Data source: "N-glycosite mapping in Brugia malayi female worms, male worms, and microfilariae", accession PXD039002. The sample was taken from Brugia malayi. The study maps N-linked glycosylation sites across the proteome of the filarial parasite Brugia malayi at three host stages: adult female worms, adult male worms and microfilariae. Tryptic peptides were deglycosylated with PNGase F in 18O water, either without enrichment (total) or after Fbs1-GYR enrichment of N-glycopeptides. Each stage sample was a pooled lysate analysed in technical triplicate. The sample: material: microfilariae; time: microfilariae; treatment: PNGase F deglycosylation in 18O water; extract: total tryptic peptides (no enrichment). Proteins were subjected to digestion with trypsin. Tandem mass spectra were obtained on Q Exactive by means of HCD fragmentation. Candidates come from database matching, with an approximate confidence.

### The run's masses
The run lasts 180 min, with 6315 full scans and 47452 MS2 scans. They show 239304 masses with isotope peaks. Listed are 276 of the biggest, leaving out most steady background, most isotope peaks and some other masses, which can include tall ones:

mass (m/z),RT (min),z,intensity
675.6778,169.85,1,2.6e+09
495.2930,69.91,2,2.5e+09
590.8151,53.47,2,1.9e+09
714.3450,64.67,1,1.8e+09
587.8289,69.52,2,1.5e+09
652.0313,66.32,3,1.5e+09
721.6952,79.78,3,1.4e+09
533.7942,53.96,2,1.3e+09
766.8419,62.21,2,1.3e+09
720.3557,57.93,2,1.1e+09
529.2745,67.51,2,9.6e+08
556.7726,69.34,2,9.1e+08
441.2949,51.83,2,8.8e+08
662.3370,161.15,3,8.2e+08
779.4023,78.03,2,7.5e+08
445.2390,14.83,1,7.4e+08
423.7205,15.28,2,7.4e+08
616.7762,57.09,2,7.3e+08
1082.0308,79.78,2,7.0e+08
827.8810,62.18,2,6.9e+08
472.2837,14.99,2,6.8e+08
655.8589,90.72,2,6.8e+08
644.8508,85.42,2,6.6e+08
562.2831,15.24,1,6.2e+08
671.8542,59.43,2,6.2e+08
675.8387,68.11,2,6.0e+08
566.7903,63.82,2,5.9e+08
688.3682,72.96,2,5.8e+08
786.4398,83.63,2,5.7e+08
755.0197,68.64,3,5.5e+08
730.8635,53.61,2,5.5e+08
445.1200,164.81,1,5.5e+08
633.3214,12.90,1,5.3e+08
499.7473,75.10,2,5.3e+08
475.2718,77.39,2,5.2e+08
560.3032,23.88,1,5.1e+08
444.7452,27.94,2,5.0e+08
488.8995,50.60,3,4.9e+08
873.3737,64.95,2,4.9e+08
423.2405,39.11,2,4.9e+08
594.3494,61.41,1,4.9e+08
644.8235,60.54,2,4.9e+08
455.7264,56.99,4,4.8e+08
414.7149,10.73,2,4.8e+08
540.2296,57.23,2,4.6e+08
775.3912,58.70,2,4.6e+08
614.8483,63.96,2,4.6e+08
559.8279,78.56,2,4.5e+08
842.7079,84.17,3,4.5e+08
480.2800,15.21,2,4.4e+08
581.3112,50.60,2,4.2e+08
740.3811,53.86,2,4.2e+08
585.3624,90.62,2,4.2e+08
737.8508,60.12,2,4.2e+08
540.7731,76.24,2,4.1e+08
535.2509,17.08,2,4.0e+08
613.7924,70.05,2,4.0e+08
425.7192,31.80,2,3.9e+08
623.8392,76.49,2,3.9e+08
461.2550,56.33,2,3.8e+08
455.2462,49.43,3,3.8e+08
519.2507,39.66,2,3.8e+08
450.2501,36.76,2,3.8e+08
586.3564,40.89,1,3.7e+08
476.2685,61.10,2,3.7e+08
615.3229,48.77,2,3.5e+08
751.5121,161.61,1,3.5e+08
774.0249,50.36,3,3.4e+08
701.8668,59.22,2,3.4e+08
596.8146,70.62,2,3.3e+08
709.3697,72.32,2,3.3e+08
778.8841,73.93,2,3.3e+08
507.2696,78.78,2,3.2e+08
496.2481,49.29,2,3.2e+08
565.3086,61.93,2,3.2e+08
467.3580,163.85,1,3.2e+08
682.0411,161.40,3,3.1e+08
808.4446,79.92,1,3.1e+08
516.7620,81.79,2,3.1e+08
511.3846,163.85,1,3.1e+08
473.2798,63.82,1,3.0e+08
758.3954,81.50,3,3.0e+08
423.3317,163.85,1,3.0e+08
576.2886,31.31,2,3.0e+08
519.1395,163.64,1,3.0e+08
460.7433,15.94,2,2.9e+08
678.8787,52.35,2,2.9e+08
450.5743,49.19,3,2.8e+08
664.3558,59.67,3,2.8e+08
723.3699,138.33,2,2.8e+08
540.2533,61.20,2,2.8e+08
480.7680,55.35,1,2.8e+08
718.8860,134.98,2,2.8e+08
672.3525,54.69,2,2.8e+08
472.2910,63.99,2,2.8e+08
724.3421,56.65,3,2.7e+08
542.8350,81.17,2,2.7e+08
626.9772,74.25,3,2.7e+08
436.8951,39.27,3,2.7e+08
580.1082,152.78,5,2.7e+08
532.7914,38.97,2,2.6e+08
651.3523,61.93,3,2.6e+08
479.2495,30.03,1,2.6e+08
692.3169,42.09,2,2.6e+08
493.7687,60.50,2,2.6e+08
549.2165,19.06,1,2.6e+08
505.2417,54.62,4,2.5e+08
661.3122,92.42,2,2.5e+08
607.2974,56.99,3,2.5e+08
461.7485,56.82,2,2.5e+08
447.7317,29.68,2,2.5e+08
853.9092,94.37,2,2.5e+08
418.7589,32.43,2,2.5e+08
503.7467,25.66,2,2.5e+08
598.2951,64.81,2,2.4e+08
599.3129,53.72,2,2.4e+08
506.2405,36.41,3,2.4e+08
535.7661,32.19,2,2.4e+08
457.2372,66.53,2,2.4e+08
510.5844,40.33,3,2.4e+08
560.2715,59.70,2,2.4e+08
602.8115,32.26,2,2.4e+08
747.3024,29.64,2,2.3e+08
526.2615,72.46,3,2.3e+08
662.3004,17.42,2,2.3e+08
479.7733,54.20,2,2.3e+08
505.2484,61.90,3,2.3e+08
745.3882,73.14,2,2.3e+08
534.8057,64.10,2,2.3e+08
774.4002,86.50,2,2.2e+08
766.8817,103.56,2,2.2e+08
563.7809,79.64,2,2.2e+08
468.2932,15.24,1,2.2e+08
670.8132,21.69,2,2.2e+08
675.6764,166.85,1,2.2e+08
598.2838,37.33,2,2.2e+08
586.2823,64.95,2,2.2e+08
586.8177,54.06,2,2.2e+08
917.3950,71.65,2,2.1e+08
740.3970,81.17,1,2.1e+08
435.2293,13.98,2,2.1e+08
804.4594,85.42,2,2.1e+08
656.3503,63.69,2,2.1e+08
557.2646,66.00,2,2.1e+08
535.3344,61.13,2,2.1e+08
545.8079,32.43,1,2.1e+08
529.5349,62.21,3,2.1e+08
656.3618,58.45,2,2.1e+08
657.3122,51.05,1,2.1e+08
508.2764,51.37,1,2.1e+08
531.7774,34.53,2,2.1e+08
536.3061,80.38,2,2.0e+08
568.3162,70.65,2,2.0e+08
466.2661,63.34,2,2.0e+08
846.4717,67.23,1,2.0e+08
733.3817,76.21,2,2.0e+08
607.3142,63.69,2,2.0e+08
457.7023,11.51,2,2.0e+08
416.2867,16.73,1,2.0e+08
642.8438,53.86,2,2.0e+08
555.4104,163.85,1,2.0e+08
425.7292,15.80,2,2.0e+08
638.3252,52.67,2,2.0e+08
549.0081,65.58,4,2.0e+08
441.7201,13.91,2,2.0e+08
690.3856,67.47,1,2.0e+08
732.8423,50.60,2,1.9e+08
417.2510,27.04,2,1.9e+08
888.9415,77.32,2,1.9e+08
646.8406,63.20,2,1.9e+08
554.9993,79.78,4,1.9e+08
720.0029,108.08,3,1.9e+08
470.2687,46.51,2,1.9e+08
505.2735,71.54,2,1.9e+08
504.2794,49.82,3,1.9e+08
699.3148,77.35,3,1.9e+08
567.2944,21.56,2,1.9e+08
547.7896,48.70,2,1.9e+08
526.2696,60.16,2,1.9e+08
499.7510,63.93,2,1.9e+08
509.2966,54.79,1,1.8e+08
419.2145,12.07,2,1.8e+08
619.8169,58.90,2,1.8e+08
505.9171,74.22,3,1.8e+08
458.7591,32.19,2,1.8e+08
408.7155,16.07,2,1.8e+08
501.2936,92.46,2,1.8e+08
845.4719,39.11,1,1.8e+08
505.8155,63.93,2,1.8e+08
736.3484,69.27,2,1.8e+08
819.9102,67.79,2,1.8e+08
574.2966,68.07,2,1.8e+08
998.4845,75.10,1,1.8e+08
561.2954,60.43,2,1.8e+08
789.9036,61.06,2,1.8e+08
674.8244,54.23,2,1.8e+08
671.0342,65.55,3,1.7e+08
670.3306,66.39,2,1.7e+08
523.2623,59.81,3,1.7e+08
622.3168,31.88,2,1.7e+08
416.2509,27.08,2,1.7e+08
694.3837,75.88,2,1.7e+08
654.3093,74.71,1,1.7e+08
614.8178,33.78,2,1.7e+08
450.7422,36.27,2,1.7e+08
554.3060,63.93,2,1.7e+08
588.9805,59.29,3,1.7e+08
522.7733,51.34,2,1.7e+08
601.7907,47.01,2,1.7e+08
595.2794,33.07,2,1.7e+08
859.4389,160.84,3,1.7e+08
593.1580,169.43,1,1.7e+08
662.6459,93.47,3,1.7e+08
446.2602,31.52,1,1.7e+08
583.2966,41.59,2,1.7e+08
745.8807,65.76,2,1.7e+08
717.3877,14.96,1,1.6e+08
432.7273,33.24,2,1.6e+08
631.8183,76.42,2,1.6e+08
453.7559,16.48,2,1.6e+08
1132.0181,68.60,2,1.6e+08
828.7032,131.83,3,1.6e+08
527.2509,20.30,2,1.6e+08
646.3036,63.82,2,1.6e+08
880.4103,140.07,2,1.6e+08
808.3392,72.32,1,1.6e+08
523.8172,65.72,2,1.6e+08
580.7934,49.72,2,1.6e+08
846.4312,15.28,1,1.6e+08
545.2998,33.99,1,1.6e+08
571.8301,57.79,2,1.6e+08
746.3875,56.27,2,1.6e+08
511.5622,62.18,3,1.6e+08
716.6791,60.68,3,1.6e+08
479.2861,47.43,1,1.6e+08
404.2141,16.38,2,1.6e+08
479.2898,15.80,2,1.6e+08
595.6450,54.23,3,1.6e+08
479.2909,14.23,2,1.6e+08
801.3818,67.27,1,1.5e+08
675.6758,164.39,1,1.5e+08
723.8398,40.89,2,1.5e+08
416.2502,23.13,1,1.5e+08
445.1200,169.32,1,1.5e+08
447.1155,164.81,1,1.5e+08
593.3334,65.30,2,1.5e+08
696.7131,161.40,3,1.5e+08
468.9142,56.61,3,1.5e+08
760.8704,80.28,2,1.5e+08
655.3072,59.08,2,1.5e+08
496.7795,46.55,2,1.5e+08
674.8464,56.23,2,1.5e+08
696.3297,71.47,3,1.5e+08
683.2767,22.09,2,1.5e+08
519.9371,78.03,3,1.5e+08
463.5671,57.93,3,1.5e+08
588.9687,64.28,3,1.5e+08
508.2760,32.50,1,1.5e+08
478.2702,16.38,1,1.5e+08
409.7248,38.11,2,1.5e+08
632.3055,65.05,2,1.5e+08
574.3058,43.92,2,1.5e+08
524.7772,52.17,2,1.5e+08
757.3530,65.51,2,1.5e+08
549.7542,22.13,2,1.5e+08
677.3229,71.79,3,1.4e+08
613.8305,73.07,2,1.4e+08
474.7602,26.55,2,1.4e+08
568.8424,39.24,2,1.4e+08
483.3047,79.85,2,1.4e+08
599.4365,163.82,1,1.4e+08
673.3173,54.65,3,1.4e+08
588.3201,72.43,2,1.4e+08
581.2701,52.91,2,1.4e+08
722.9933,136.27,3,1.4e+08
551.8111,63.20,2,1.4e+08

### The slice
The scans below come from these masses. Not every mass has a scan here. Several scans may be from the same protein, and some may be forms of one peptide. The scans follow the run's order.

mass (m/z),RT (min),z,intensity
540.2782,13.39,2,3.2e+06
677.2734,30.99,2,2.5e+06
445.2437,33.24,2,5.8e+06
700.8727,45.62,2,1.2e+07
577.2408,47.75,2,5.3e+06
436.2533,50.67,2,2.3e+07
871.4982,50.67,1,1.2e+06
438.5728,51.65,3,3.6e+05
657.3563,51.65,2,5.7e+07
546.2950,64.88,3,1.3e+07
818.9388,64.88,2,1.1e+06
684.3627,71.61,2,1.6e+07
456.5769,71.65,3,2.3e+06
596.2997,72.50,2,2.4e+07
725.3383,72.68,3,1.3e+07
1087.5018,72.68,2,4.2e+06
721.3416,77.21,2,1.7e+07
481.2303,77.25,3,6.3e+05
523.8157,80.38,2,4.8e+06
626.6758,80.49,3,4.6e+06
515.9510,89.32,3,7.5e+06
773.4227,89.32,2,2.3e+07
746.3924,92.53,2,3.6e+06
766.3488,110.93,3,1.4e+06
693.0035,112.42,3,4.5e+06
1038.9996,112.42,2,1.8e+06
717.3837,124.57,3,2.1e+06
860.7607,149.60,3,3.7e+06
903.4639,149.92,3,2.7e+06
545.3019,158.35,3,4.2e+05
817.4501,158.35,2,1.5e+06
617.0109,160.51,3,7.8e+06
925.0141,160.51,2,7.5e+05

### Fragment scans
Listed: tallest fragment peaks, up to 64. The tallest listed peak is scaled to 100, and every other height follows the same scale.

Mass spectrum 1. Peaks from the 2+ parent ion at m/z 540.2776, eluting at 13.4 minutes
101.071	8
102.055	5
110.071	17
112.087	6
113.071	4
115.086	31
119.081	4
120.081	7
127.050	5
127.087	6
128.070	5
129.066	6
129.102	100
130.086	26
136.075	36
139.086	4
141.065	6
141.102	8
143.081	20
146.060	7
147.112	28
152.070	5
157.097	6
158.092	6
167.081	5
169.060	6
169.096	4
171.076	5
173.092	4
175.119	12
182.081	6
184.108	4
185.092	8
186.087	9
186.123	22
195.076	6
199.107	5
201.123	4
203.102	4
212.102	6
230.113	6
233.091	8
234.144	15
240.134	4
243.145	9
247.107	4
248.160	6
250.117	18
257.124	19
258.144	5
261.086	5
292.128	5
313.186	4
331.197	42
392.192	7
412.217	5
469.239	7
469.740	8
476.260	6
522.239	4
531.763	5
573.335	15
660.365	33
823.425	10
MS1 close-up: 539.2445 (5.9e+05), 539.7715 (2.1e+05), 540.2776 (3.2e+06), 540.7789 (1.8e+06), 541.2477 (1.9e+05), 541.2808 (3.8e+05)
First choice: AANYSGGKPSK
Estimated probability: 99%
Assignments:
115.09 → a2
129.10 → y1-18
130.09 → y1-17
136.08 → imm. Y
143.08 → b2
147.11 → y1
157.10 → internal PS-28
158.09 → internal AN-28
167.08 → internal PS-18
185.09 → internal PS
186.09 → internal AN
186.12 → internal GK
234.14 → y2
243.15 → internal GGK
257.12 → b3
313.19 → y3-18
331.20 → y3
412.22 → y8^2+
469.24 → y9^2+
469.74 → y9^2+ isotope
531.76 → prec-17^2+
573.34 → y6
660.37 → y7
823.43 → y8

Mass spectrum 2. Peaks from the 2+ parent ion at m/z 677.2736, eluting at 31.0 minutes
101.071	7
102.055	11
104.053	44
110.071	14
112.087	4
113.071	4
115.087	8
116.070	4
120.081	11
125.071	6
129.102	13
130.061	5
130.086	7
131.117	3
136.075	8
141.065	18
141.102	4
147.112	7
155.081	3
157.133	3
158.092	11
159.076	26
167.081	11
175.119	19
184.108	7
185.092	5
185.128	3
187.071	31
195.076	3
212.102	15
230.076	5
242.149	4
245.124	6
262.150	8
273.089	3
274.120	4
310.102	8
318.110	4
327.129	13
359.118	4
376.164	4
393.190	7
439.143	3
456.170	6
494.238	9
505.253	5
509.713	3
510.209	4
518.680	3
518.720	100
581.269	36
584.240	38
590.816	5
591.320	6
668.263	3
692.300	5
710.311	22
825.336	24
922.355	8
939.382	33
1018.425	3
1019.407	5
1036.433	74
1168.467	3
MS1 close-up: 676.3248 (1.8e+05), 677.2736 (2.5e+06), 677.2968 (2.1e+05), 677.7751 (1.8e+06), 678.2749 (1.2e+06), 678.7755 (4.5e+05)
First choice: GEMPNDESTMSR
Estimated probability: 99%
Assignments:
102.06 → imm. E
104.05 → imm. M
112.09 → imm. R-17
158.09 → y1-17
159.08 → a2
175.12 → y1
184.11 → internal PN-28
187.07 → b2
212.10 → internal PN
230.08 → internal ND
245.12 → y2-17
262.15 → y2
318.11 → b3
327.13 → internal PND
359.12 → internal NDE
376.16 → y3-17
393.19 → y3
456.17 → internal PNDE
494.24 → y4
509.71 → y9-18^2+
510.21 → y9-17^2+
518.72 → y9^2+
581.27 → y5
584.24 → y10^2+
668.26 → prec-18^2+
692.30 → y6-18
710.31 → y6
825.34 → y7
922.36 → y8-17
939.38 → y8
1018.43 → y9-18
1019.41 → y9-17
1036.43 → y9

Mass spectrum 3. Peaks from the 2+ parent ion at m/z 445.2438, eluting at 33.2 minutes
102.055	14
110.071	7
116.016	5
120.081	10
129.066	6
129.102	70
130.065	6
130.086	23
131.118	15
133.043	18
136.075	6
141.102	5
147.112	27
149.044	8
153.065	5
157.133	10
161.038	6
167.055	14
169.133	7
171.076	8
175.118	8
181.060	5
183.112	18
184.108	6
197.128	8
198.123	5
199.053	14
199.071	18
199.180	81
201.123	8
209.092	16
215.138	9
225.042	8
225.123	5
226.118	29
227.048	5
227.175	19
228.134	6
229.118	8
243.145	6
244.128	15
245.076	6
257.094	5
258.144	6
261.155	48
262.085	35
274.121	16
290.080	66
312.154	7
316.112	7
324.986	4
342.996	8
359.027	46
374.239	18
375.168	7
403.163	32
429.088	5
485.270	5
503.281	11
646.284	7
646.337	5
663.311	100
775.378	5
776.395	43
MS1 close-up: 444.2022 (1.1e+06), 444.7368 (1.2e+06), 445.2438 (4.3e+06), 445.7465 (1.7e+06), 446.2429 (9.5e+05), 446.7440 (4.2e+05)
First choice: ILC[Carbamidomethyl]EINK
Estimated probability: 99%
Assignments:
102.06 → imm. E
129.10 → y1-18
130.09 → y1-17
133.04 → imm. C(cam)
147.11 → y1
199.18 → a2
227.18 → b2
243.15 → y2-18
244.13 → y2-17
261.16 → y2
374.24 → y3
403.16 → internal LC[Carbamidomethyl]E
485.27 → y4-18
503.28 → y4
646.28 → y5-17
663.31 → y5
776.40 → y6

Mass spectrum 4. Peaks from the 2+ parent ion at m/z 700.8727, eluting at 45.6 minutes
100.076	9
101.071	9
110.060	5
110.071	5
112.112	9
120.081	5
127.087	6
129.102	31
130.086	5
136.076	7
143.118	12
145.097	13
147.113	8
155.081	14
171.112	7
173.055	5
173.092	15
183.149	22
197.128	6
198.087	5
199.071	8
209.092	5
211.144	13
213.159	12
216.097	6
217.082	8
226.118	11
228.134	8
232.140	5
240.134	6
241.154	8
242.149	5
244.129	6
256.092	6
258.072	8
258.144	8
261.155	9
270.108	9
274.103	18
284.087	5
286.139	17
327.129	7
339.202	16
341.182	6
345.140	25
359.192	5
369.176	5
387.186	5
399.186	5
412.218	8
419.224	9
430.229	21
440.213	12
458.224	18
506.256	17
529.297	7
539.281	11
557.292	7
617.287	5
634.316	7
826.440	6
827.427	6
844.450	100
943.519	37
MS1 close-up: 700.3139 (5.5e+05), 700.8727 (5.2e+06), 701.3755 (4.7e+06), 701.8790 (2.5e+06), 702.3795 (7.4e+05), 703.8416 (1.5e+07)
First choice: ATDGIVPLQSGTNK
Estimated probability: 99%
Assignments:
101.07 → imm. Q
129.10 → y1-18
130.09 → y1-17
143.12 → internal GI-28
145.10 → a2
147.11 → y1
155.08 → b2-18
171.11 → internal GI
173.06 → internal DG
173.09 → b2
183.15 → internal PL-28
197.13 → internal VP
198.09 → internal QS-18
199.07 → internal TD-18
211.14 → internal PL
213.16 → internal IV
216.10 → internal QS
217.08 → internal TD
242.15 → internal LQ
244.13 → y2-17
256.09 → internal TDG-18
261.16 → y2
270.11 → b3-18
274.10 → internal TDG
286.14 → internal DGI
327.13 → b4-18
339.20 → internal PLQ
345.14 → b4
387.19 → internal TDGI
419.22 → y4
430.23 → a5
440.21 → b5-18
458.22 → b5
506.26 → y5
529.30 → a6
539.28 → b6-18
557.29 → b6
617.29 → y6-17
634.32 → y6
826.44 → y8-18
827.43 → y8-17
844.45 → y8
943.52 → y9

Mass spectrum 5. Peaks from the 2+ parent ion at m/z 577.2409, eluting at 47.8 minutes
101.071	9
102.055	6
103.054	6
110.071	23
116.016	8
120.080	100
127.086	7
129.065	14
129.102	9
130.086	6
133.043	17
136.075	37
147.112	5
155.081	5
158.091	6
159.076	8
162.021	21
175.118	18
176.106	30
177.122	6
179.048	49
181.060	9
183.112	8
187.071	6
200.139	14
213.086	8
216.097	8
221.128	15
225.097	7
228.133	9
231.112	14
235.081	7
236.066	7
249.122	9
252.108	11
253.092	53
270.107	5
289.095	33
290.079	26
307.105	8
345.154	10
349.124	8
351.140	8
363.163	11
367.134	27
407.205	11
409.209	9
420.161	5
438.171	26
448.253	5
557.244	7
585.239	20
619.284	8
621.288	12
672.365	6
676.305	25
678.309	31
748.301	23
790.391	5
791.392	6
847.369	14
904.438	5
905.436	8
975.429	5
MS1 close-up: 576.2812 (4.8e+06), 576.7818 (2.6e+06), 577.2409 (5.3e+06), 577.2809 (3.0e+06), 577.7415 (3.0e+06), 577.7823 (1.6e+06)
First choice: DHNAFYVQC[Carbamidomethyl]
Estimated probability: 99%
Assignments:
101.07 → imm. Q
110.07 → imm. H
120.08 → imm. F
133.04 → imm. C(cam)
136.08 → imm. Y
179.05 → y1
200.14 → internal VQ-28
225.10 → a2
228.13 → internal VQ
235.08 → b2-18
252.11 → internal HN
253.09 → b2
289.10 → y2-18
290.08 → y2-17
307.11 → y2
349.12 → b3-18
367.13 → b3
420.16 → b4-18
438.17 → b4
557.24 → a5
585.24 → b5
748.30 → b6
847.37 → b7
975.43 → b8

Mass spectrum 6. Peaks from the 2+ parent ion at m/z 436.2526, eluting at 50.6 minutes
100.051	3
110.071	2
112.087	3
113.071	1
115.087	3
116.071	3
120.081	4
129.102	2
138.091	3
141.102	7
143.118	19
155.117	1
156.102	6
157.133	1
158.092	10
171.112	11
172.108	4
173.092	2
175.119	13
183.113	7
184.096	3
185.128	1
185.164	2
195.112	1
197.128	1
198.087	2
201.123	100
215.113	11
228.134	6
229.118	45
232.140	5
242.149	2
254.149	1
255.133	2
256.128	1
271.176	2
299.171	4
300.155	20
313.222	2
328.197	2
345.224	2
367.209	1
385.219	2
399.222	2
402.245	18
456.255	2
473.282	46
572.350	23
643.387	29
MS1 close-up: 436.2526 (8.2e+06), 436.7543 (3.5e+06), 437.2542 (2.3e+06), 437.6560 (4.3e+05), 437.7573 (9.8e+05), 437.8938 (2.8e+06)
First choice: DLAVAGIGR
Estimated probability: 99%
Assignments:
112.09 → imm. R-17
143.12 → internal AV-28
157.13 → internal LA-28
158.09 → y1-17
171.11 → internal AV
175.12 → y1
185.13 → internal LA
201.12 → a2
215.11 → y2-17
228.13 → internal VAG
229.12 → b2
232.14 → y2
242.15 → internal AVA
299.17 → internal AVAG
300.16 → b3
328.20 → y3-17
345.22 → y3
385.22 → y4-17
399.22 → b4
402.25 → y4
456.26 → y5-17
473.28 → y5
572.35 → y6
643.39 → y7

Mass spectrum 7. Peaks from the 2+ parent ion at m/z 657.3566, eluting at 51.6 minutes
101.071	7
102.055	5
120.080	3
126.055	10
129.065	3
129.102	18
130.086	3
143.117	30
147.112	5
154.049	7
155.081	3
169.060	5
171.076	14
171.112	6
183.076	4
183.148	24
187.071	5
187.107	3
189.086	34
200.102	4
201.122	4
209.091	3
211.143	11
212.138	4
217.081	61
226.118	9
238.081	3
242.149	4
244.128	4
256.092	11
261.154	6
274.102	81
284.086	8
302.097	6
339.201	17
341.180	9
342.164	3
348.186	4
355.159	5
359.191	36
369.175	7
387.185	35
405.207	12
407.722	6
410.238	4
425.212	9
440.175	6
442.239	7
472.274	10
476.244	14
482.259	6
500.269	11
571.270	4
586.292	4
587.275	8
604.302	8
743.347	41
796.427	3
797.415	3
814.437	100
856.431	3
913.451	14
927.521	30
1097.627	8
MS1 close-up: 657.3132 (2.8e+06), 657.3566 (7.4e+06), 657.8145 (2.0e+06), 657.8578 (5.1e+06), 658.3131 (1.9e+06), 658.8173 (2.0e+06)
First choice: SEGIIPIQAGSNK
Estimated probability: 99%
Assignments:
101.07 → imm. Q
102.06 → imm. E
129.07 → internal AG
129.10 → y1-18
130.09 → y1-17
143.12 → internal GI-28
147.11 → y1
169.06 → internal EG-18
171.11 → internal GI
183.15 → internal IP-28
187.07 → internal EG
189.09 → a2
200.10 → internal QA
211.14 → internal IP
217.08 → b2
242.15 → internal IQ
244.13 → y2-17
256.09 → b3-18
261.15 → y2
274.10 → b3
339.20 → internal PIQ
348.19 → y3
359.19 → a4
369.18 → b4-18
387.19 → b4
405.21 → y4
407.72 → y8^2+
410.24 → internal PIQA
472.27 → a5
476.24 → y5
482.26 → b5-18
500.27 → b5
586.29 → y6-18
587.28 → y6-17
604.30 → y6
796.43 → y8-18
797.42 → y8-17
814.44 → y8
927.52 → y9
1097.63 → y11

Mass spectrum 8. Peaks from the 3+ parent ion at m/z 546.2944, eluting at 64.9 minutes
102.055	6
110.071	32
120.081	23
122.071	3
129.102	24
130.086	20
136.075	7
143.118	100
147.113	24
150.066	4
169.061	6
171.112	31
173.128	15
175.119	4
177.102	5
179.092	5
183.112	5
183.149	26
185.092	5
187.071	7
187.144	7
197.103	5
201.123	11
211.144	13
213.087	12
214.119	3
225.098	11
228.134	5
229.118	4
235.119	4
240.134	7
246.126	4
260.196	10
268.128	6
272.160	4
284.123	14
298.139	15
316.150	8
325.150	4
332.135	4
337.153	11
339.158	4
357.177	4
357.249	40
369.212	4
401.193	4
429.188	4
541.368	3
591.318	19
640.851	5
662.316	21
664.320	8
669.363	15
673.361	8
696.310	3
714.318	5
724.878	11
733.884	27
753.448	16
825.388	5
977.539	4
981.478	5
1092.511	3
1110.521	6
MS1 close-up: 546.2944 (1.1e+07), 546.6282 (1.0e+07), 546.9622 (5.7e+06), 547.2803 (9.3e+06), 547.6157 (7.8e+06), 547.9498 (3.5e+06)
First choice: AVEGVGFSHPDAIPLK
Estimated probability: 99%
Assignments:
102.06 → imm. E
110.07 → imm. H
120.08 → imm. F
129.10 → y1-18
130.09 → y1-17
143.12 → a2
147.11 → y1
169.06 → internal EG-18
171.11 → b2
183.15 → internal IP-28
185.09 → internal PD-28
187.07 → internal EG
197.10 → internal SH-28
201.12 → internal VE-28
211.14 → internal IP
213.09 → internal PD
214.12 → internal GVG
225.10 → internal SH
229.12 → internal VE
235.12 → internal HP
260.20 → y2
272.16 → a3
284.12 → internal PDA
357.18 → b4
357.25 → y3
429.19 → internal GFSH
541.37 → y5
591.32 → y11^2+
640.85 → y12^2+
669.36 → y13^2+
724.88 → y14-18^2+
733.88 → y14^2+
753.45 → y7
977.54 → y9
981.48 → b10

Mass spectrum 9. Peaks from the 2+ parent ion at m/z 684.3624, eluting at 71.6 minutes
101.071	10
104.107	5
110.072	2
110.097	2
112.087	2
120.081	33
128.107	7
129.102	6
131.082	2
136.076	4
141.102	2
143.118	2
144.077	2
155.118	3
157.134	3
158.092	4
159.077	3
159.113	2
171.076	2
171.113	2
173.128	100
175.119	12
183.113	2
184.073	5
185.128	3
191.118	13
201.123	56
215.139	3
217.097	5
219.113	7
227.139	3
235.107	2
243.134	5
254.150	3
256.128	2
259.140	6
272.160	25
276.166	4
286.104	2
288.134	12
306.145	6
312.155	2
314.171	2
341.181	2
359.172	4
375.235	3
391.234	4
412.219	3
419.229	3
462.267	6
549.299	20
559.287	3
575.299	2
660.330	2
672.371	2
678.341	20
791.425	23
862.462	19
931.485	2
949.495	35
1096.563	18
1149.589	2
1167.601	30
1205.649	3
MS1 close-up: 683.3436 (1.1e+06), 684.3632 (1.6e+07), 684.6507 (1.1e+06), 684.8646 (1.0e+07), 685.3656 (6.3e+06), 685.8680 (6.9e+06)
First choice: TVAFSALESSVTR
Estimated probability: 99%
Assignments:
112.09 → imm. R-17
120.08 → imm. F
131.08 → internal SA-28
143.12 → internal VA-28
157.13 → internal AL-28
158.09 → y1-17
159.08 → internal SA
171.11 → internal VA
173.13 → a2
175.12 → y1
183.11 → b2-18
185.13 → internal AL
191.12 → internal AF-28
201.12 → b2
215.14 → internal LE-28
217.10 → internal FS-18
219.11 → internal AF
235.11 → internal FS
243.13 → internal LE
254.15 → b3-18
259.14 → y2-17
272.16 → b3
276.17 → y2
288.13 → internal AFS-18
306.15 → internal AFS
314.17 → internal ALE
375.24 → y3
391.23 → a4
419.23 → b4
462.27 → y4
549.30 → y5
559.29 → b6-18
575.30 → y11-18^2+
660.33 → y6-18
672.37 → b7-18
678.34 → y6
791.43 → y7
862.46 → y8
931.49 → y9-18
949.50 → y9
1096.56 → y10
1149.59 → y11-18
1167.60 → y11

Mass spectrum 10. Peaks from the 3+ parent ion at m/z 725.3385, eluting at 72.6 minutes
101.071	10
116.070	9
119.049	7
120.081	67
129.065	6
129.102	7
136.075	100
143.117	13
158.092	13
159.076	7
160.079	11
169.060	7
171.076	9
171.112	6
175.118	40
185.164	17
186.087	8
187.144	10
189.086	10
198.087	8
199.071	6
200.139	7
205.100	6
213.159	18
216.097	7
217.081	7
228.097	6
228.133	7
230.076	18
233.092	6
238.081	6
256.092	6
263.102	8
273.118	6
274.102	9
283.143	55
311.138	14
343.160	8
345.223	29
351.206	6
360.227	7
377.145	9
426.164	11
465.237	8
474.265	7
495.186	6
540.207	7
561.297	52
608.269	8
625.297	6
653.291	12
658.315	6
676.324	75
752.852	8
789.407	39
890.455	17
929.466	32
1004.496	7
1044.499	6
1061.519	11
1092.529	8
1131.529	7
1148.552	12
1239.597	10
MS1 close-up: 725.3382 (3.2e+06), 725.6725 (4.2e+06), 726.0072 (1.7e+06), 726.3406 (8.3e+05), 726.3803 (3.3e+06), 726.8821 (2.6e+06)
First choice: YFDNLSTGQSGNTLDSEGIR
Estimated probability: 99%
Assignments:
101.07 → imm. Q
120.08 → imm. F
136.08 → imm. Y
143.12 → internal GI-28
158.09 → y1-17
159.08 → internal TG
171.08 → internal ST-18
171.11 → internal GI
175.12 → y1
186.09 → internal GQ
189.09 → internal ST
198.09 → internal QS-18
199.07 → internal SE-18
200.14 → internal NL-28
216.10 → internal QS
217.08 → internal SE
228.13 → internal NL
230.08 → internal DN
256.09 → internal SEG-18
263.10 → internal FD
273.12 → internal GQS
274.10 → internal SEG
283.14 → a2
311.14 → b2
343.16 → internal DNL
345.22 → y3
377.15 → internal FDN
426.16 → b3
474.27 → y4
540.21 → b4
561.30 → y5
625.30 → a5
653.29 → b5
658.32 → y6-18
676.32 → y6
752.85 → y15-17^2+
789.41 → y7
890.46 → y8
1004.50 → y9
1044.50 → y10-17
1061.52 → y10
1131.53 → y11-17
1148.55 → y11

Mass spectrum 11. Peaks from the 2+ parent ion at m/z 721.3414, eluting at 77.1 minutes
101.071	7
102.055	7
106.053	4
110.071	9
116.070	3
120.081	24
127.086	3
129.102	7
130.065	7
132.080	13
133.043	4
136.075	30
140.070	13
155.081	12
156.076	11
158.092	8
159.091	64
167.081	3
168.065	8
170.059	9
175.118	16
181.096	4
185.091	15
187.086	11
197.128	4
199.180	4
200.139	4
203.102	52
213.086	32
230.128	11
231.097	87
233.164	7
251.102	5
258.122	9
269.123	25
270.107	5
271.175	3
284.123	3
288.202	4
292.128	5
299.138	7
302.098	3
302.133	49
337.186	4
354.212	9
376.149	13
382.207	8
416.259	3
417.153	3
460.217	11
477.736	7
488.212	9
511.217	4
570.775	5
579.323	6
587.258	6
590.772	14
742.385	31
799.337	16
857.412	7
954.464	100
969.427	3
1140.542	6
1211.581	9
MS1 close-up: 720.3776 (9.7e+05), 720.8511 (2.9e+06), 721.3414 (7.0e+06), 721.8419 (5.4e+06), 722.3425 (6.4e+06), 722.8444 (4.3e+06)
First choice: TEAWPDYYQLR
Estimated probability: 99%
Assignments:
101.07 → imm. Q
102.06 → imm. E
136.08 → imm. Y
158.09 → y1-17
159.09 → imm. W
175.12 → y1
203.10 → a2
213.09 → b2-18
230.13 → internal AW-28
231.10 → b2
258.12 → internal AW
271.18 → y2-17
284.12 → b3-18
288.20 → y2
292.13 → internal YQ
302.13 → b3
376.15 → internal PDY
416.26 → y3
460.22 → a4
477.74 → y7^2+
488.21 → b4
570.78 → y8^2+
579.32 → y4
742.39 → y5
857.41 → y6
954.46 → y7
1140.54 → y8
1211.58 → y9

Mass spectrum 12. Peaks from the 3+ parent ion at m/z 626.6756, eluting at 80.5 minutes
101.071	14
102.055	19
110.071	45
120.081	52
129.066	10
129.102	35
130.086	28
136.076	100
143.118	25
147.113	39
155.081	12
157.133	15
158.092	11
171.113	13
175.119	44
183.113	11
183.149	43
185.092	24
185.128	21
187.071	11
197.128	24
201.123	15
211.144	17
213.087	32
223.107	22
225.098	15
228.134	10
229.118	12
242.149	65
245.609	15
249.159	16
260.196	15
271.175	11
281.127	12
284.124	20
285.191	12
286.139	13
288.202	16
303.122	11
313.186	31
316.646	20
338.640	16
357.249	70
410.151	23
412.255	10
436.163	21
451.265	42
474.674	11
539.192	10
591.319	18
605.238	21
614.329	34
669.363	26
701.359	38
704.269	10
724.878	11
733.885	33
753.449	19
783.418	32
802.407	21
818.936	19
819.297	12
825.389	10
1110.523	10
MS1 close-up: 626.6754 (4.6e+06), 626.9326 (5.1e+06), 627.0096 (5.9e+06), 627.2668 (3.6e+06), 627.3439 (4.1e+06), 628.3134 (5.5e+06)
Relative to scan 8, the neutral mass is about 241.14 Da heavier. Shared peaks include that scan's y1, y2, y3, y7, y11^2+, y13^2+ and y14^2+. Shifted by that mass: scan 8's b2 to 412.26 (b5 here).
First choice: GALAVEGVGFSHPDAIPLK
Estimated probability: 99%
Assignments:
101.07 → a2
102.06 → imm. E
110.07 → imm. H
120.08 → imm. F
129.07 → b2
129.10 → y1-18
130.09 → y1-17
147.11 → y1
242.15 → b3
260.20 → y2
284.12 → internal PDA
285.19 → a4
286.14 → internal VEG
313.19 → b4
357.25 → y3
412.26 → b5
591.32 → y11^2+
669.36 → y13^2+
724.88 → y14-18^2+
733.89 → y14^2+
753.45 → y7
783.42 → y15^2+
818.94 → y16^2+

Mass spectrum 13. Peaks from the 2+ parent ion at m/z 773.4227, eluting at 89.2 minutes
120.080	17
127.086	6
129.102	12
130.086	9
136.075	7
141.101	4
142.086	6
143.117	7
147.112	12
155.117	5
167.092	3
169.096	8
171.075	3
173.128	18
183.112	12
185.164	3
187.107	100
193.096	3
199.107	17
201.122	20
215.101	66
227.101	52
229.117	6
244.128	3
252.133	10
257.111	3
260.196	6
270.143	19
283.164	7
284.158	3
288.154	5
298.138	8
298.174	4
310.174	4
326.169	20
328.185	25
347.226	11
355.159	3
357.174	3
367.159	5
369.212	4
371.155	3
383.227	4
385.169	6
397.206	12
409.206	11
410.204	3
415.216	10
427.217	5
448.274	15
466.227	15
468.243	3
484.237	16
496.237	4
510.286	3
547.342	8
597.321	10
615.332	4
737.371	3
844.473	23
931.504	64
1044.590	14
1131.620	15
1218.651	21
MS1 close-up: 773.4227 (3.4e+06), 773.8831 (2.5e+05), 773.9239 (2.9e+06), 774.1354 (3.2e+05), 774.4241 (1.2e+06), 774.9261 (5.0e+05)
First choice: DVLSSISAPEVTSLK
Estimated probability: 99%
Assignments:
129.10 → y1-18
130.09 → y1-17
141.10 → internal AP-28
147.11 → y1
169.10 → internal AP
173.13 → internal LS-28
183.11 → internal LS-18
187.11 → a2
199.11 → internal PE-28
201.12 → internal LS
215.10 → b2
227.10 → internal PE
229.12 → internal EV
260.20 → y2
270.14 → internal LSS-18
288.15 → internal LSS
298.14 → internal APE
310.17 → b3-18
326.17 → internal PEV
328.19 → b3
347.23 → y3
369.21 → internal ISAP
385.17 → internal SAPE
397.21 → b4-18
415.22 → b4
427.22 → internal PEVT
448.27 → y4
484.24 → b5-18
547.34 → y5
597.32 → b6-18
615.33 → b6
844.47 → y8
931.50 → y9
1044.59 → y10
1131.62 → y11
1218.65 → y12

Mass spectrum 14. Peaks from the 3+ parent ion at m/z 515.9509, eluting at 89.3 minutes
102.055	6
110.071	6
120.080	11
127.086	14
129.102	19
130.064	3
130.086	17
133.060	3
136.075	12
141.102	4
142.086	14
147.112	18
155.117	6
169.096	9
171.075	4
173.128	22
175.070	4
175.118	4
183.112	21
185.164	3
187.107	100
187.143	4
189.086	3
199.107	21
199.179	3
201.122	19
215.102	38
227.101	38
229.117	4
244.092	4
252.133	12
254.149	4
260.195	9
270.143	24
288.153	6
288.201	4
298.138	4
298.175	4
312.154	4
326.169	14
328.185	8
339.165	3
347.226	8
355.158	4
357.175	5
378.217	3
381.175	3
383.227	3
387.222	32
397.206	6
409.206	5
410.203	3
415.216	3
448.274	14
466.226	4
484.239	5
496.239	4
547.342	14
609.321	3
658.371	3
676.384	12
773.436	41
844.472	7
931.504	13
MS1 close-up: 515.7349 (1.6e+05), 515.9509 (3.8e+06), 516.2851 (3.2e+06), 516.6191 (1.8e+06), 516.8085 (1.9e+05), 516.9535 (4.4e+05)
Same neutral mass as scan 13, in a different charge state and at about the same time. Recurring here: that scan's b4, y1, y2, y3, y4, y5, y8 and y9.
First choice: DVLSSISAPEVTSLK
Estimated probability: 99%
Assignments:
102.06 → imm. E
129.10 → y1-18
130.09 → y1-17
141.10 → internal AP-28
147.11 → y1
169.10 → internal AP
171.08 → internal TS-18
173.13 → internal LS-28
175.07 → internal SS
183.11 → internal LS-18
187.11 → a2
189.09 → internal TS
199.11 → internal PE-28
201.12 → internal LS
215.10 → b2
227.10 → internal PE
229.12 → internal EV
260.20 → y2
270.14 → internal LSS-18
288.15 → internal LSS
298.14 → internal APE
326.17 → internal PEV
328.19 → b3
347.23 → y3
378.22 → y7-18^2+
387.22 → y7^2+
397.21 → b4-18
415.22 → b4
448.27 → y4
484.24 → b5-18
547.34 → y5
658.37 → y6-18
676.38 → y6
773.44 → y7
844.47 → y8
931.50 → y9

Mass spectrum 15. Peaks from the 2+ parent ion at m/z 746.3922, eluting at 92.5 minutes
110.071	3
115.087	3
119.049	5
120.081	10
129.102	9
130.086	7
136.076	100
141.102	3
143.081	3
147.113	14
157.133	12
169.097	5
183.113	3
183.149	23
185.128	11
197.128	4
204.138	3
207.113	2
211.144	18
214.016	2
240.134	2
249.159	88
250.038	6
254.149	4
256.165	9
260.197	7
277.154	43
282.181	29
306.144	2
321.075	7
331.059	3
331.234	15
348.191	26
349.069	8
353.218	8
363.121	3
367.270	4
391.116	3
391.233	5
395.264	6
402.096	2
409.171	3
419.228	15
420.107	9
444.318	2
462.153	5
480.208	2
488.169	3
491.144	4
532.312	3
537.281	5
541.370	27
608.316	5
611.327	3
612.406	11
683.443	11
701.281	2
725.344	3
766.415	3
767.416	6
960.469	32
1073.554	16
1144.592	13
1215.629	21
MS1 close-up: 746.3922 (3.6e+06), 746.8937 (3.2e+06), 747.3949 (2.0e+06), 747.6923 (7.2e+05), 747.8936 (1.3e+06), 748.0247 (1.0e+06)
First choice: no reliable match

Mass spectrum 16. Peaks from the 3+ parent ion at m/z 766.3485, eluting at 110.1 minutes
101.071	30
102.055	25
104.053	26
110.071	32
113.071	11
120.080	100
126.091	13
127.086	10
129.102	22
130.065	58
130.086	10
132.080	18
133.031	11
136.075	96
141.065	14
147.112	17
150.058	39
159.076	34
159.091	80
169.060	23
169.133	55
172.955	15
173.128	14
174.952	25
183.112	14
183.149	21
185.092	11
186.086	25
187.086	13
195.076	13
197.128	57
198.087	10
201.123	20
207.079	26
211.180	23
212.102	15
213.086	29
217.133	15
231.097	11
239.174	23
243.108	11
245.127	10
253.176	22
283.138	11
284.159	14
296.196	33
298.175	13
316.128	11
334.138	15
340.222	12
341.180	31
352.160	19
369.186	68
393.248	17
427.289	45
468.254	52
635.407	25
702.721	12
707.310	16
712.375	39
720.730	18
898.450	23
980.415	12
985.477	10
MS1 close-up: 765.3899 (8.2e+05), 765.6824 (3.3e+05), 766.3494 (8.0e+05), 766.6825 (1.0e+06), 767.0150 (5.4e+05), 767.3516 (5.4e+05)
First choice: RPDVPFWSGQETEFANQTGM
Estimated probability: 90%
Assignments:
101.07 → imm. Q
102.06 → imm. E
104.05 → imm. M
120.08 → imm. F
150.06 → y1
159.09 → imm. W
207.08 → y2
352.16 → b3-17
369.19 → b3
468.25 → b4
712.38 → b6
898.45 → b7
980.42 → y9-18
985.48 → b8

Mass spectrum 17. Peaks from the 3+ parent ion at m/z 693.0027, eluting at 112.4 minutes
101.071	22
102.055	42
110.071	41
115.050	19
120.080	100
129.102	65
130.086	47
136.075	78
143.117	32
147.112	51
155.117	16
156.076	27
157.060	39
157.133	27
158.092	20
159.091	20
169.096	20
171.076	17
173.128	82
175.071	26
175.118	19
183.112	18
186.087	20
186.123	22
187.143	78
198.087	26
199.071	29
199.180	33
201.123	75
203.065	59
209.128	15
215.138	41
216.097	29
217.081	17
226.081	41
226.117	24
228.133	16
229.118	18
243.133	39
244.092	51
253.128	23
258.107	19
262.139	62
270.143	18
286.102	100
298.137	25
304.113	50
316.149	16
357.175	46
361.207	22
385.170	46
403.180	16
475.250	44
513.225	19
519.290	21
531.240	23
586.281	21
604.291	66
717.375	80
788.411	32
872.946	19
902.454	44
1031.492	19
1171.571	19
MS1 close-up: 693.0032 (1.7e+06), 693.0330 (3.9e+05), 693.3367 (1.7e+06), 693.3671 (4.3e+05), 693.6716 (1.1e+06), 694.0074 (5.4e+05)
First choice: SDTVQSLSDLENAIENVDK
Estimated probability: 99%
Assignments:
101.07 → imm. Q
102.06 → imm. E
129.10 → y1-18
130.09 → y1-17
147.11 → y1
175.07 → a2
203.07 → b2
262.14 → y2
286.10 → b3-18
298.14 → internal DTV-18
304.11 → b3
316.15 → internal DTV
357.18 → internal LEN
361.21 → y3
385.17 → b4-18
403.18 → b4
475.25 → y4
513.23 → b5-18
531.24 → b5
586.28 → y5-18
604.29 → y5
717.38 → y6
788.41 → y7
902.45 → y8
1031.49 → y9

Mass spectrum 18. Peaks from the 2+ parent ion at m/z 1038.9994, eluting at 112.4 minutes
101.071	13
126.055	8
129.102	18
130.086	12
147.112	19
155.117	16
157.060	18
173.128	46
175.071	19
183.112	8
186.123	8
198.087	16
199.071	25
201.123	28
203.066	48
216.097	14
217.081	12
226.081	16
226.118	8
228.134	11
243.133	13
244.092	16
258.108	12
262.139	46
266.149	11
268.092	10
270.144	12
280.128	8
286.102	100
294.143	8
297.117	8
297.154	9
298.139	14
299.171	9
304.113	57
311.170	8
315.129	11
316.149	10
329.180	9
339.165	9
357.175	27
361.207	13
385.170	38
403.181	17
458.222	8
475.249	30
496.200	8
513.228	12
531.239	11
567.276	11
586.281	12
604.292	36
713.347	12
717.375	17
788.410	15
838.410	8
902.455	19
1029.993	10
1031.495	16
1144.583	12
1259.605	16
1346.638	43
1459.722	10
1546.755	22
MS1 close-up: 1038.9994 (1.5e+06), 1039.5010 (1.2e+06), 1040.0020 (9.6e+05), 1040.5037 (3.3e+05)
Same neutral mass as scan 17, at another charge and at about the same time. Recurring here: that scan's y2, y3, y4, y5, y6, y7, y8 and y9.
First choice: SDTVQSLSDLENAIENVDK
Estimated probability: 99%
Assignments:
101.07 → imm. Q
129.10 → y1-18
130.09 → y1-17
147.11 → y1
173.13 → internal TV-28
175.07 → a2
183.11 → internal TV-18
198.09 → internal QS-18
199.07 → internal DT-18
201.12 → internal TV
203.07 → b2
216.10 → internal QS
217.08 → internal DT
226.08 → internal EN-18
228.13 → internal VQ
243.13 → internal LE
244.09 → internal EN
262.14 → y2
286.10 → b3-18
297.12 → internal ENA-18
298.14 → internal DTV-18
299.17 → internal NAI
304.11 → b3
311.17 → internal TVQ-18
315.13 → internal ENA
316.15 → internal DTV
329.18 → internal TVQ
339.17 → internal LEN-18
357.18 → internal LEN
361.21 → y3
385.17 → b4-18
403.18 → b4
458.22 → y4-17
475.25 → y4
513.23 → b5-18
531.24 → b5
586.28 → y5-18
604.29 → y5
713.35 → b7-18
717.38 → y6
788.41 → y7
902.46 → y8
1029.99 → prec-18^2+
1031.50 → y9
1144.58 → y10
1259.61 → y11
1346.64 → y12
1459.72 → y13
1546.76 → y14

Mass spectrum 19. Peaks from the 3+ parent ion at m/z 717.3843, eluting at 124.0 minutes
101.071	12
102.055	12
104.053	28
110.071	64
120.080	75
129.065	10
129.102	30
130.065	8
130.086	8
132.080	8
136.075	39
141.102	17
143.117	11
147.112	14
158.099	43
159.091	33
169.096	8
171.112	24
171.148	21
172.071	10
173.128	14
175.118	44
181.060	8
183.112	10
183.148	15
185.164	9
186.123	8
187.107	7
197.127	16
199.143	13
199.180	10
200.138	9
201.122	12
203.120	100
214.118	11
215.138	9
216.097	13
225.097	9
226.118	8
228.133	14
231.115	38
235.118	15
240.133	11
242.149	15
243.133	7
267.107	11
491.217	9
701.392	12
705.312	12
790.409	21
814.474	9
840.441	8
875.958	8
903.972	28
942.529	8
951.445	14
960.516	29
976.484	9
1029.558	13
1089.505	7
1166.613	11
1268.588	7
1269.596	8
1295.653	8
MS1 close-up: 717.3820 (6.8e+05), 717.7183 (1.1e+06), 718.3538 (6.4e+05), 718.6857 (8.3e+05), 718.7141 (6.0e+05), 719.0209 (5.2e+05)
First choice: MVLGAVGNIEHSQIVNLAER
Estimated probability: 99%
Assignments:
101.07 → imm. Q
102.06 → imm. E
104.05 → imm. M
110.07 → imm. H
175.12 → y1
203.12 → a2
228.13 → internal GAV
231.12 → b2
242.15 → internal LGA
701.39 → y6
790.41 → y14^2+
814.47 → y7
903.97 → y17^2+
942.53 → y8
960.52 → y18^2+
1029.56 → y9
1166.61 → y10
1295.65 → y11

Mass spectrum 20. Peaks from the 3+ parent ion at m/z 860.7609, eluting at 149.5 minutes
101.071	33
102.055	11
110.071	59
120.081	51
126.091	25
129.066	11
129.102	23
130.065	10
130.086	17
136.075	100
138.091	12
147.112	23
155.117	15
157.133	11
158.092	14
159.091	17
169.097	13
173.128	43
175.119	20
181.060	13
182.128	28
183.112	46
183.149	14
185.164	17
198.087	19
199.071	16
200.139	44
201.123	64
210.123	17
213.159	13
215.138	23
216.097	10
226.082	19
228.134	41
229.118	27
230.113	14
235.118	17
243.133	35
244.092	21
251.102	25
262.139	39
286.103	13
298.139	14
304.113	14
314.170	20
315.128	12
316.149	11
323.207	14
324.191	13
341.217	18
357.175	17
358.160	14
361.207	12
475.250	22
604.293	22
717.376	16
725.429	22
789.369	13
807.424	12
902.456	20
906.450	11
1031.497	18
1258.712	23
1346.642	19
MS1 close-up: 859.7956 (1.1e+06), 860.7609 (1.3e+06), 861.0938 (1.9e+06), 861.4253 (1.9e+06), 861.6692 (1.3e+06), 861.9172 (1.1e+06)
Against scan 17, the neutral mass is about 503.27 Da heavier. Recurring here: that scan's y1, y2, y3, y4, y5, y6, y8 and y9. Moved by the same mass: that scan's b4 to 906.45 (b8 here).
First choice: QVLYSDTVQSLSDLENAIENVDK
Estimated probability: 99%
Assignments:
101.07 → a1
102.06 → imm. E
129.10 → y1-18
130.09 → y1-17
136.08 → imm. Y
147.11 → y1
200.14 → a2
210.12 → b2-18
228.13 → b2
262.14 → y2
286.10 → internal SDT-18
298.14 → internal DTV-18
304.11 → internal SDT
314.17 → internal AIE
315.13 → internal ENA
316.15 → internal DTV
323.21 → b3-18
324.19 → b3-17
341.22 → b3
357.18 → internal LEN
358.16 → internal DLE
361.21 → y3
475.25 → y4
604.29 → y5
717.38 → y6
789.37 → b7-18
902.46 → y8
906.45 → b8
1031.50 → y9
1346.64 → y12

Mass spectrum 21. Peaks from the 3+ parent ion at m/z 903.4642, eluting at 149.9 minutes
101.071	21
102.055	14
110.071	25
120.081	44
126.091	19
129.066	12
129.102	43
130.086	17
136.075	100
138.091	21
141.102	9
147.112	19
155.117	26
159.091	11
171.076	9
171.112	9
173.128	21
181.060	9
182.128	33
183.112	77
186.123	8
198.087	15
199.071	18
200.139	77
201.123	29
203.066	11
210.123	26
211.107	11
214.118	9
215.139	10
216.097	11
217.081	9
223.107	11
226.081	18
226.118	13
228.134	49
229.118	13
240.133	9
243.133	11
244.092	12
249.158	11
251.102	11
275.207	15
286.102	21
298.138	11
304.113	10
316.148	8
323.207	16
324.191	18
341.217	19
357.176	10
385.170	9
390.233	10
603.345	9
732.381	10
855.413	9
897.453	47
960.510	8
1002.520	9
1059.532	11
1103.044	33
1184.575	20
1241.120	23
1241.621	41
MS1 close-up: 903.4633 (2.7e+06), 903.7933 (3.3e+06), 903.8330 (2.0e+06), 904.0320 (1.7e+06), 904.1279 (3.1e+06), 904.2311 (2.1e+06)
Compared with scan 20, the neutral mass is about 128.11 Da heavier. Shared peaks include scan 20's b2, b3 and y1. Moved by the same mass: scan 20's y4 to 603.35 (y5 here).
First choice: QVLYSDTVQSLSDLENAIENVDKK
Estimated probability: 90%
Assignments:
101.07 → a1
102.06 → imm. E
129.10 → y1-18
130.09 → y1-17
136.08 → imm. Y
147.11 → y1
173.13 → internal TV-28
183.11 → internal TV-18
186.12 → internal NV-28
198.09 → internal QS-18
199.07 → internal DT-18
200.14 → a2
201.12 → internal TV
203.07 → internal SD
210.12 → b2-18
211.11 → b2-17
214.12 → internal NV
215.14 → internal LE-28
216.10 → internal QS
217.08 → internal DT
223.11 → internal YS-28
226.08 → internal EN-18
228.13 → b2
229.12 → internal DL
243.13 → internal LE
244.09 → internal EN
251.10 → internal YS
275.21 → y2
286.10 → internal SDT-18
298.14 → internal DTV-18
304.11 → internal SDT
316.15 → internal DTV
323.21 → b3-18
324.19 → b3-17
341.22 → b3
357.18 → internal LEN
390.23 → y3
603.35 → y5
732.38 → y6
897.45 → prec-18^3+
1059.53 → y19^2+
1103.04 → y20^2+
1184.58 → y21^2+
1241.12 → y22^2+
1241.62 → y22^2+ isotope

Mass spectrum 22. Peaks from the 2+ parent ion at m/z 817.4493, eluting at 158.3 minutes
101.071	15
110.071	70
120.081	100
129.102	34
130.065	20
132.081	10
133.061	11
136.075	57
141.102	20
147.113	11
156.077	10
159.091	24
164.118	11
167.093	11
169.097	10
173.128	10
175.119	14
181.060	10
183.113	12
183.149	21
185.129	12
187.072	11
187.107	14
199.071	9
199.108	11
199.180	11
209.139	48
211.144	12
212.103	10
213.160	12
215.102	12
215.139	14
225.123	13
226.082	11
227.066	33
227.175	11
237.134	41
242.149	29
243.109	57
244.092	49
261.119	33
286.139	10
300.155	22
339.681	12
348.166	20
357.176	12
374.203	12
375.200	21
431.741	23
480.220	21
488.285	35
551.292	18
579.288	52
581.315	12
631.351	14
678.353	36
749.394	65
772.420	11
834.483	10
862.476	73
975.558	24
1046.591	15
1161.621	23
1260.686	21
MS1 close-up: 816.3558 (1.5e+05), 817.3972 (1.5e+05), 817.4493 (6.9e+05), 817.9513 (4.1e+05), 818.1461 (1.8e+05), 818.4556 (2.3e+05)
First choice: HVENVVALLADVLQN
Estimated probability: 99%
Assignments:
101.07 → imm. Q
110.07 → imm. H
133.06 → y1
185.13 → internal AL
187.07 → internal AD
187.11 → internal DV-28
199.18 → internal LL-28
209.14 → a2
213.16 → internal VL
215.10 → internal DV
227.18 → internal LL
237.13 → b2
242.15 → internal LQ
243.11 → y2-18
244.09 → y2-17
261.12 → y2
286.14 → internal ADV
300.16 → internal LAD
348.17 → b3-18
357.18 → y3-17
374.20 → y3
375.20 → b7^2+
431.74 → b8^2+
480.22 → b4
488.29 → b9^2+
551.29 → a5
579.29 → b5
581.32 → b11^2+
678.35 → b6
749.39 → b7
772.42 → y7
834.48 → a8
862.48 → b8
975.56 → b9
1046.59 → b10
1161.62 → b11
1260.69 → b12

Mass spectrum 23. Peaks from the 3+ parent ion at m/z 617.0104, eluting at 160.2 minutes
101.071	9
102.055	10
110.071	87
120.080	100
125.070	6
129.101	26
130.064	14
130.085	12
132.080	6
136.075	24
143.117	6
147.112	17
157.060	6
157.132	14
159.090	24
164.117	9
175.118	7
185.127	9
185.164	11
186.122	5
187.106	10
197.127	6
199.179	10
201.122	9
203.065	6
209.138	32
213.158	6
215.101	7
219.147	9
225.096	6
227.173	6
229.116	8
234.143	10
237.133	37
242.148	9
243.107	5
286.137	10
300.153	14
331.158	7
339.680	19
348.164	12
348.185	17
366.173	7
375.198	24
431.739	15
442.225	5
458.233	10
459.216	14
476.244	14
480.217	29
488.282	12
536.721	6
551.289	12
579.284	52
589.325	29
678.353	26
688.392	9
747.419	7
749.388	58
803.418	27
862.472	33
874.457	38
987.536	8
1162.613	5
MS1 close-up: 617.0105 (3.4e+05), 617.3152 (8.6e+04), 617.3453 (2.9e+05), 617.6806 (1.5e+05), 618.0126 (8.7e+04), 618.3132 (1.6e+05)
Relative to scan 22, this peptide measures about 215.13 Da heavier. Recurring here: scan 22's b4, b5, b6, b7, b7^2+, b8, b8^2+ and b9^2+. Shifted by that mass: that scan's y1 to 348.19 (y3 here), y2 to 476.24 (y4 here), y3 to 589.33 (y5 here), y7 to 987.54 (y9 here).
First choice: HVENVVALLADVLQNSK
Estimated probability: 99%
Assignments:
101.07 → imm. Q
102.06 → imm. E
110.07 → imm. H
129.10 → y1-18
130.09 → y1-17
147.11 → y1
157.13 → internal AL-28
185.13 → internal AL
185.16 → internal VL-28
187.11 → internal DV-28
199.18 → internal LL-28
201.12 → internal VE-28
209.14 → a2
213.16 → internal VL
215.10 → internal DV
227.17 → internal LL
229.12 → internal VE
234.14 → y2
237.13 → b2
242.15 → internal LQ
243.11 → internal QN
286.14 → internal ADV
300.15 → internal LAD
331.16 → y3-17
339.68 → b6^2+
348.16 → b3-18
348.19 → y3
366.17 → b3
375.20 → b7^2+
431.74 → b8^2+
442.23 → internal VENV
458.23 → y4-18
459.22 → y4-17
476.24 → y4
480.22 → b4
488.28 → b9^2+
551.29 → a5
579.28 → b5
589.33 → y5
678.35 → b6
688.39 → y6
749.39 → b7
803.42 → y7
862.47 → b8
874.46 → y8
987.54 → y9

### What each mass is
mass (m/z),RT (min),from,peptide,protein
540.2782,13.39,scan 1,AANYSGGKPSK,Bma-clik-1
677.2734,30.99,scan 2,GEMPNDESTMSR,Bma-clik-1
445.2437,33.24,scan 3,ILC[Carbamidomethyl]EINK,bma-ucr-1
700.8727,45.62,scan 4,ATDGIVPLQSGTNK,Bma-clik-1
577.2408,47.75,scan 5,DHNAFYVQC[Carbamidomethyl],bma-ucr-1
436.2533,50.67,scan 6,DLAVAGIGR,bma-ucr-1
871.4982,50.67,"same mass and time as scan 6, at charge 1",DLAVAGIGR,bma-ucr-1
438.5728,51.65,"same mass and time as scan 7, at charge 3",SEGIIPIQAGSNK,Bma-clik-1
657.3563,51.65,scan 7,SEGIIPIQAGSNK,Bma-clik-1
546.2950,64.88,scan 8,AVEGVGFSHPDAIPLK,bma-ucr-1
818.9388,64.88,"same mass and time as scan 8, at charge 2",AVEGVGFSHPDAIPLK,bma-ucr-1
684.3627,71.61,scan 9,TVAFSALESSVTR,bma-ucr-1
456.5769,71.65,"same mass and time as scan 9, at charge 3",TVAFSALESSVTR,bma-ucr-1
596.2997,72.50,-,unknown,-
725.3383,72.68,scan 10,YFDNLSTGQSGNTLDSEGIR,bma-ucr-1
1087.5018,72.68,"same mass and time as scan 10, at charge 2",YFDNLSTGQSGNTLDSEGIR,bma-ucr-1
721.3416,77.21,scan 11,TEAWPDYYQLR,bma-ucr-1
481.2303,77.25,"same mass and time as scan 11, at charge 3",TEAWPDYYQLR,bma-ucr-1
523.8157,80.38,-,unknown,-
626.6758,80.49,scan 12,GALAVEGVGFSHPDAIPLK,bma-ucr-1
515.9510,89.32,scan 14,DVLSSISAPEVTSLK,bma-ucr-1
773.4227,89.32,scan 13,DVLSSISAPEVTSLK,bma-ucr-1
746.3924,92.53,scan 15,unknown,-
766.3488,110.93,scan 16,RPDVPFWSGQETEFANQTGM,Bma-clik-1
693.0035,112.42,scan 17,SDTVQSLSDLENAIENVDK,bma-ucr-1
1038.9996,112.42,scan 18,SDTVQSLSDLENAIENVDK,bma-ucr-1
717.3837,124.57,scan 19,MVLGAVGNIEHSQIVNLAER,bma-ucr-1
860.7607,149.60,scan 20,QVLYSDTVQSLSDLENAIENVDK,bma-ucr-1
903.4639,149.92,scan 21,QVLYSDTVQSLSDLENAIENVDKK,bma-ucr-1
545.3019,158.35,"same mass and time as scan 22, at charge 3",HVENVVALLADVLQN,bma-ucr-1
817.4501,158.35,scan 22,HVENVVALLADVLQN,bma-ucr-1
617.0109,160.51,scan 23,HVENVVALLADVLQNSK,bma-ucr-1
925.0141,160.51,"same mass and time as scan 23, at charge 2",HVENVVALLADVLQNSK,bma-ucr-1

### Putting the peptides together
- Scans 1, 2, 4, 7 and 16: 5 peptides of Uncharacterized protein (Bma-clik-1, A0A7I4NMH9). These scans cover residues 80-90, 99-111, 196-209, 275-286 and 368-387 of its 405 residues.
- Scans 3, 5, 6, 8, 9, 10, 11, 12, 13, 14, 17, 18, 19, 20, 21, 22 and 23: 15 peptides of BMA-UCR-1 (bma-ucr-1, A0A0K0JET7). These scans cover residues 34-48, 121-129, 133-149, 162-168, 223-262, 280-298, 393-405, 412-435 and 449-468 of its 476 residues.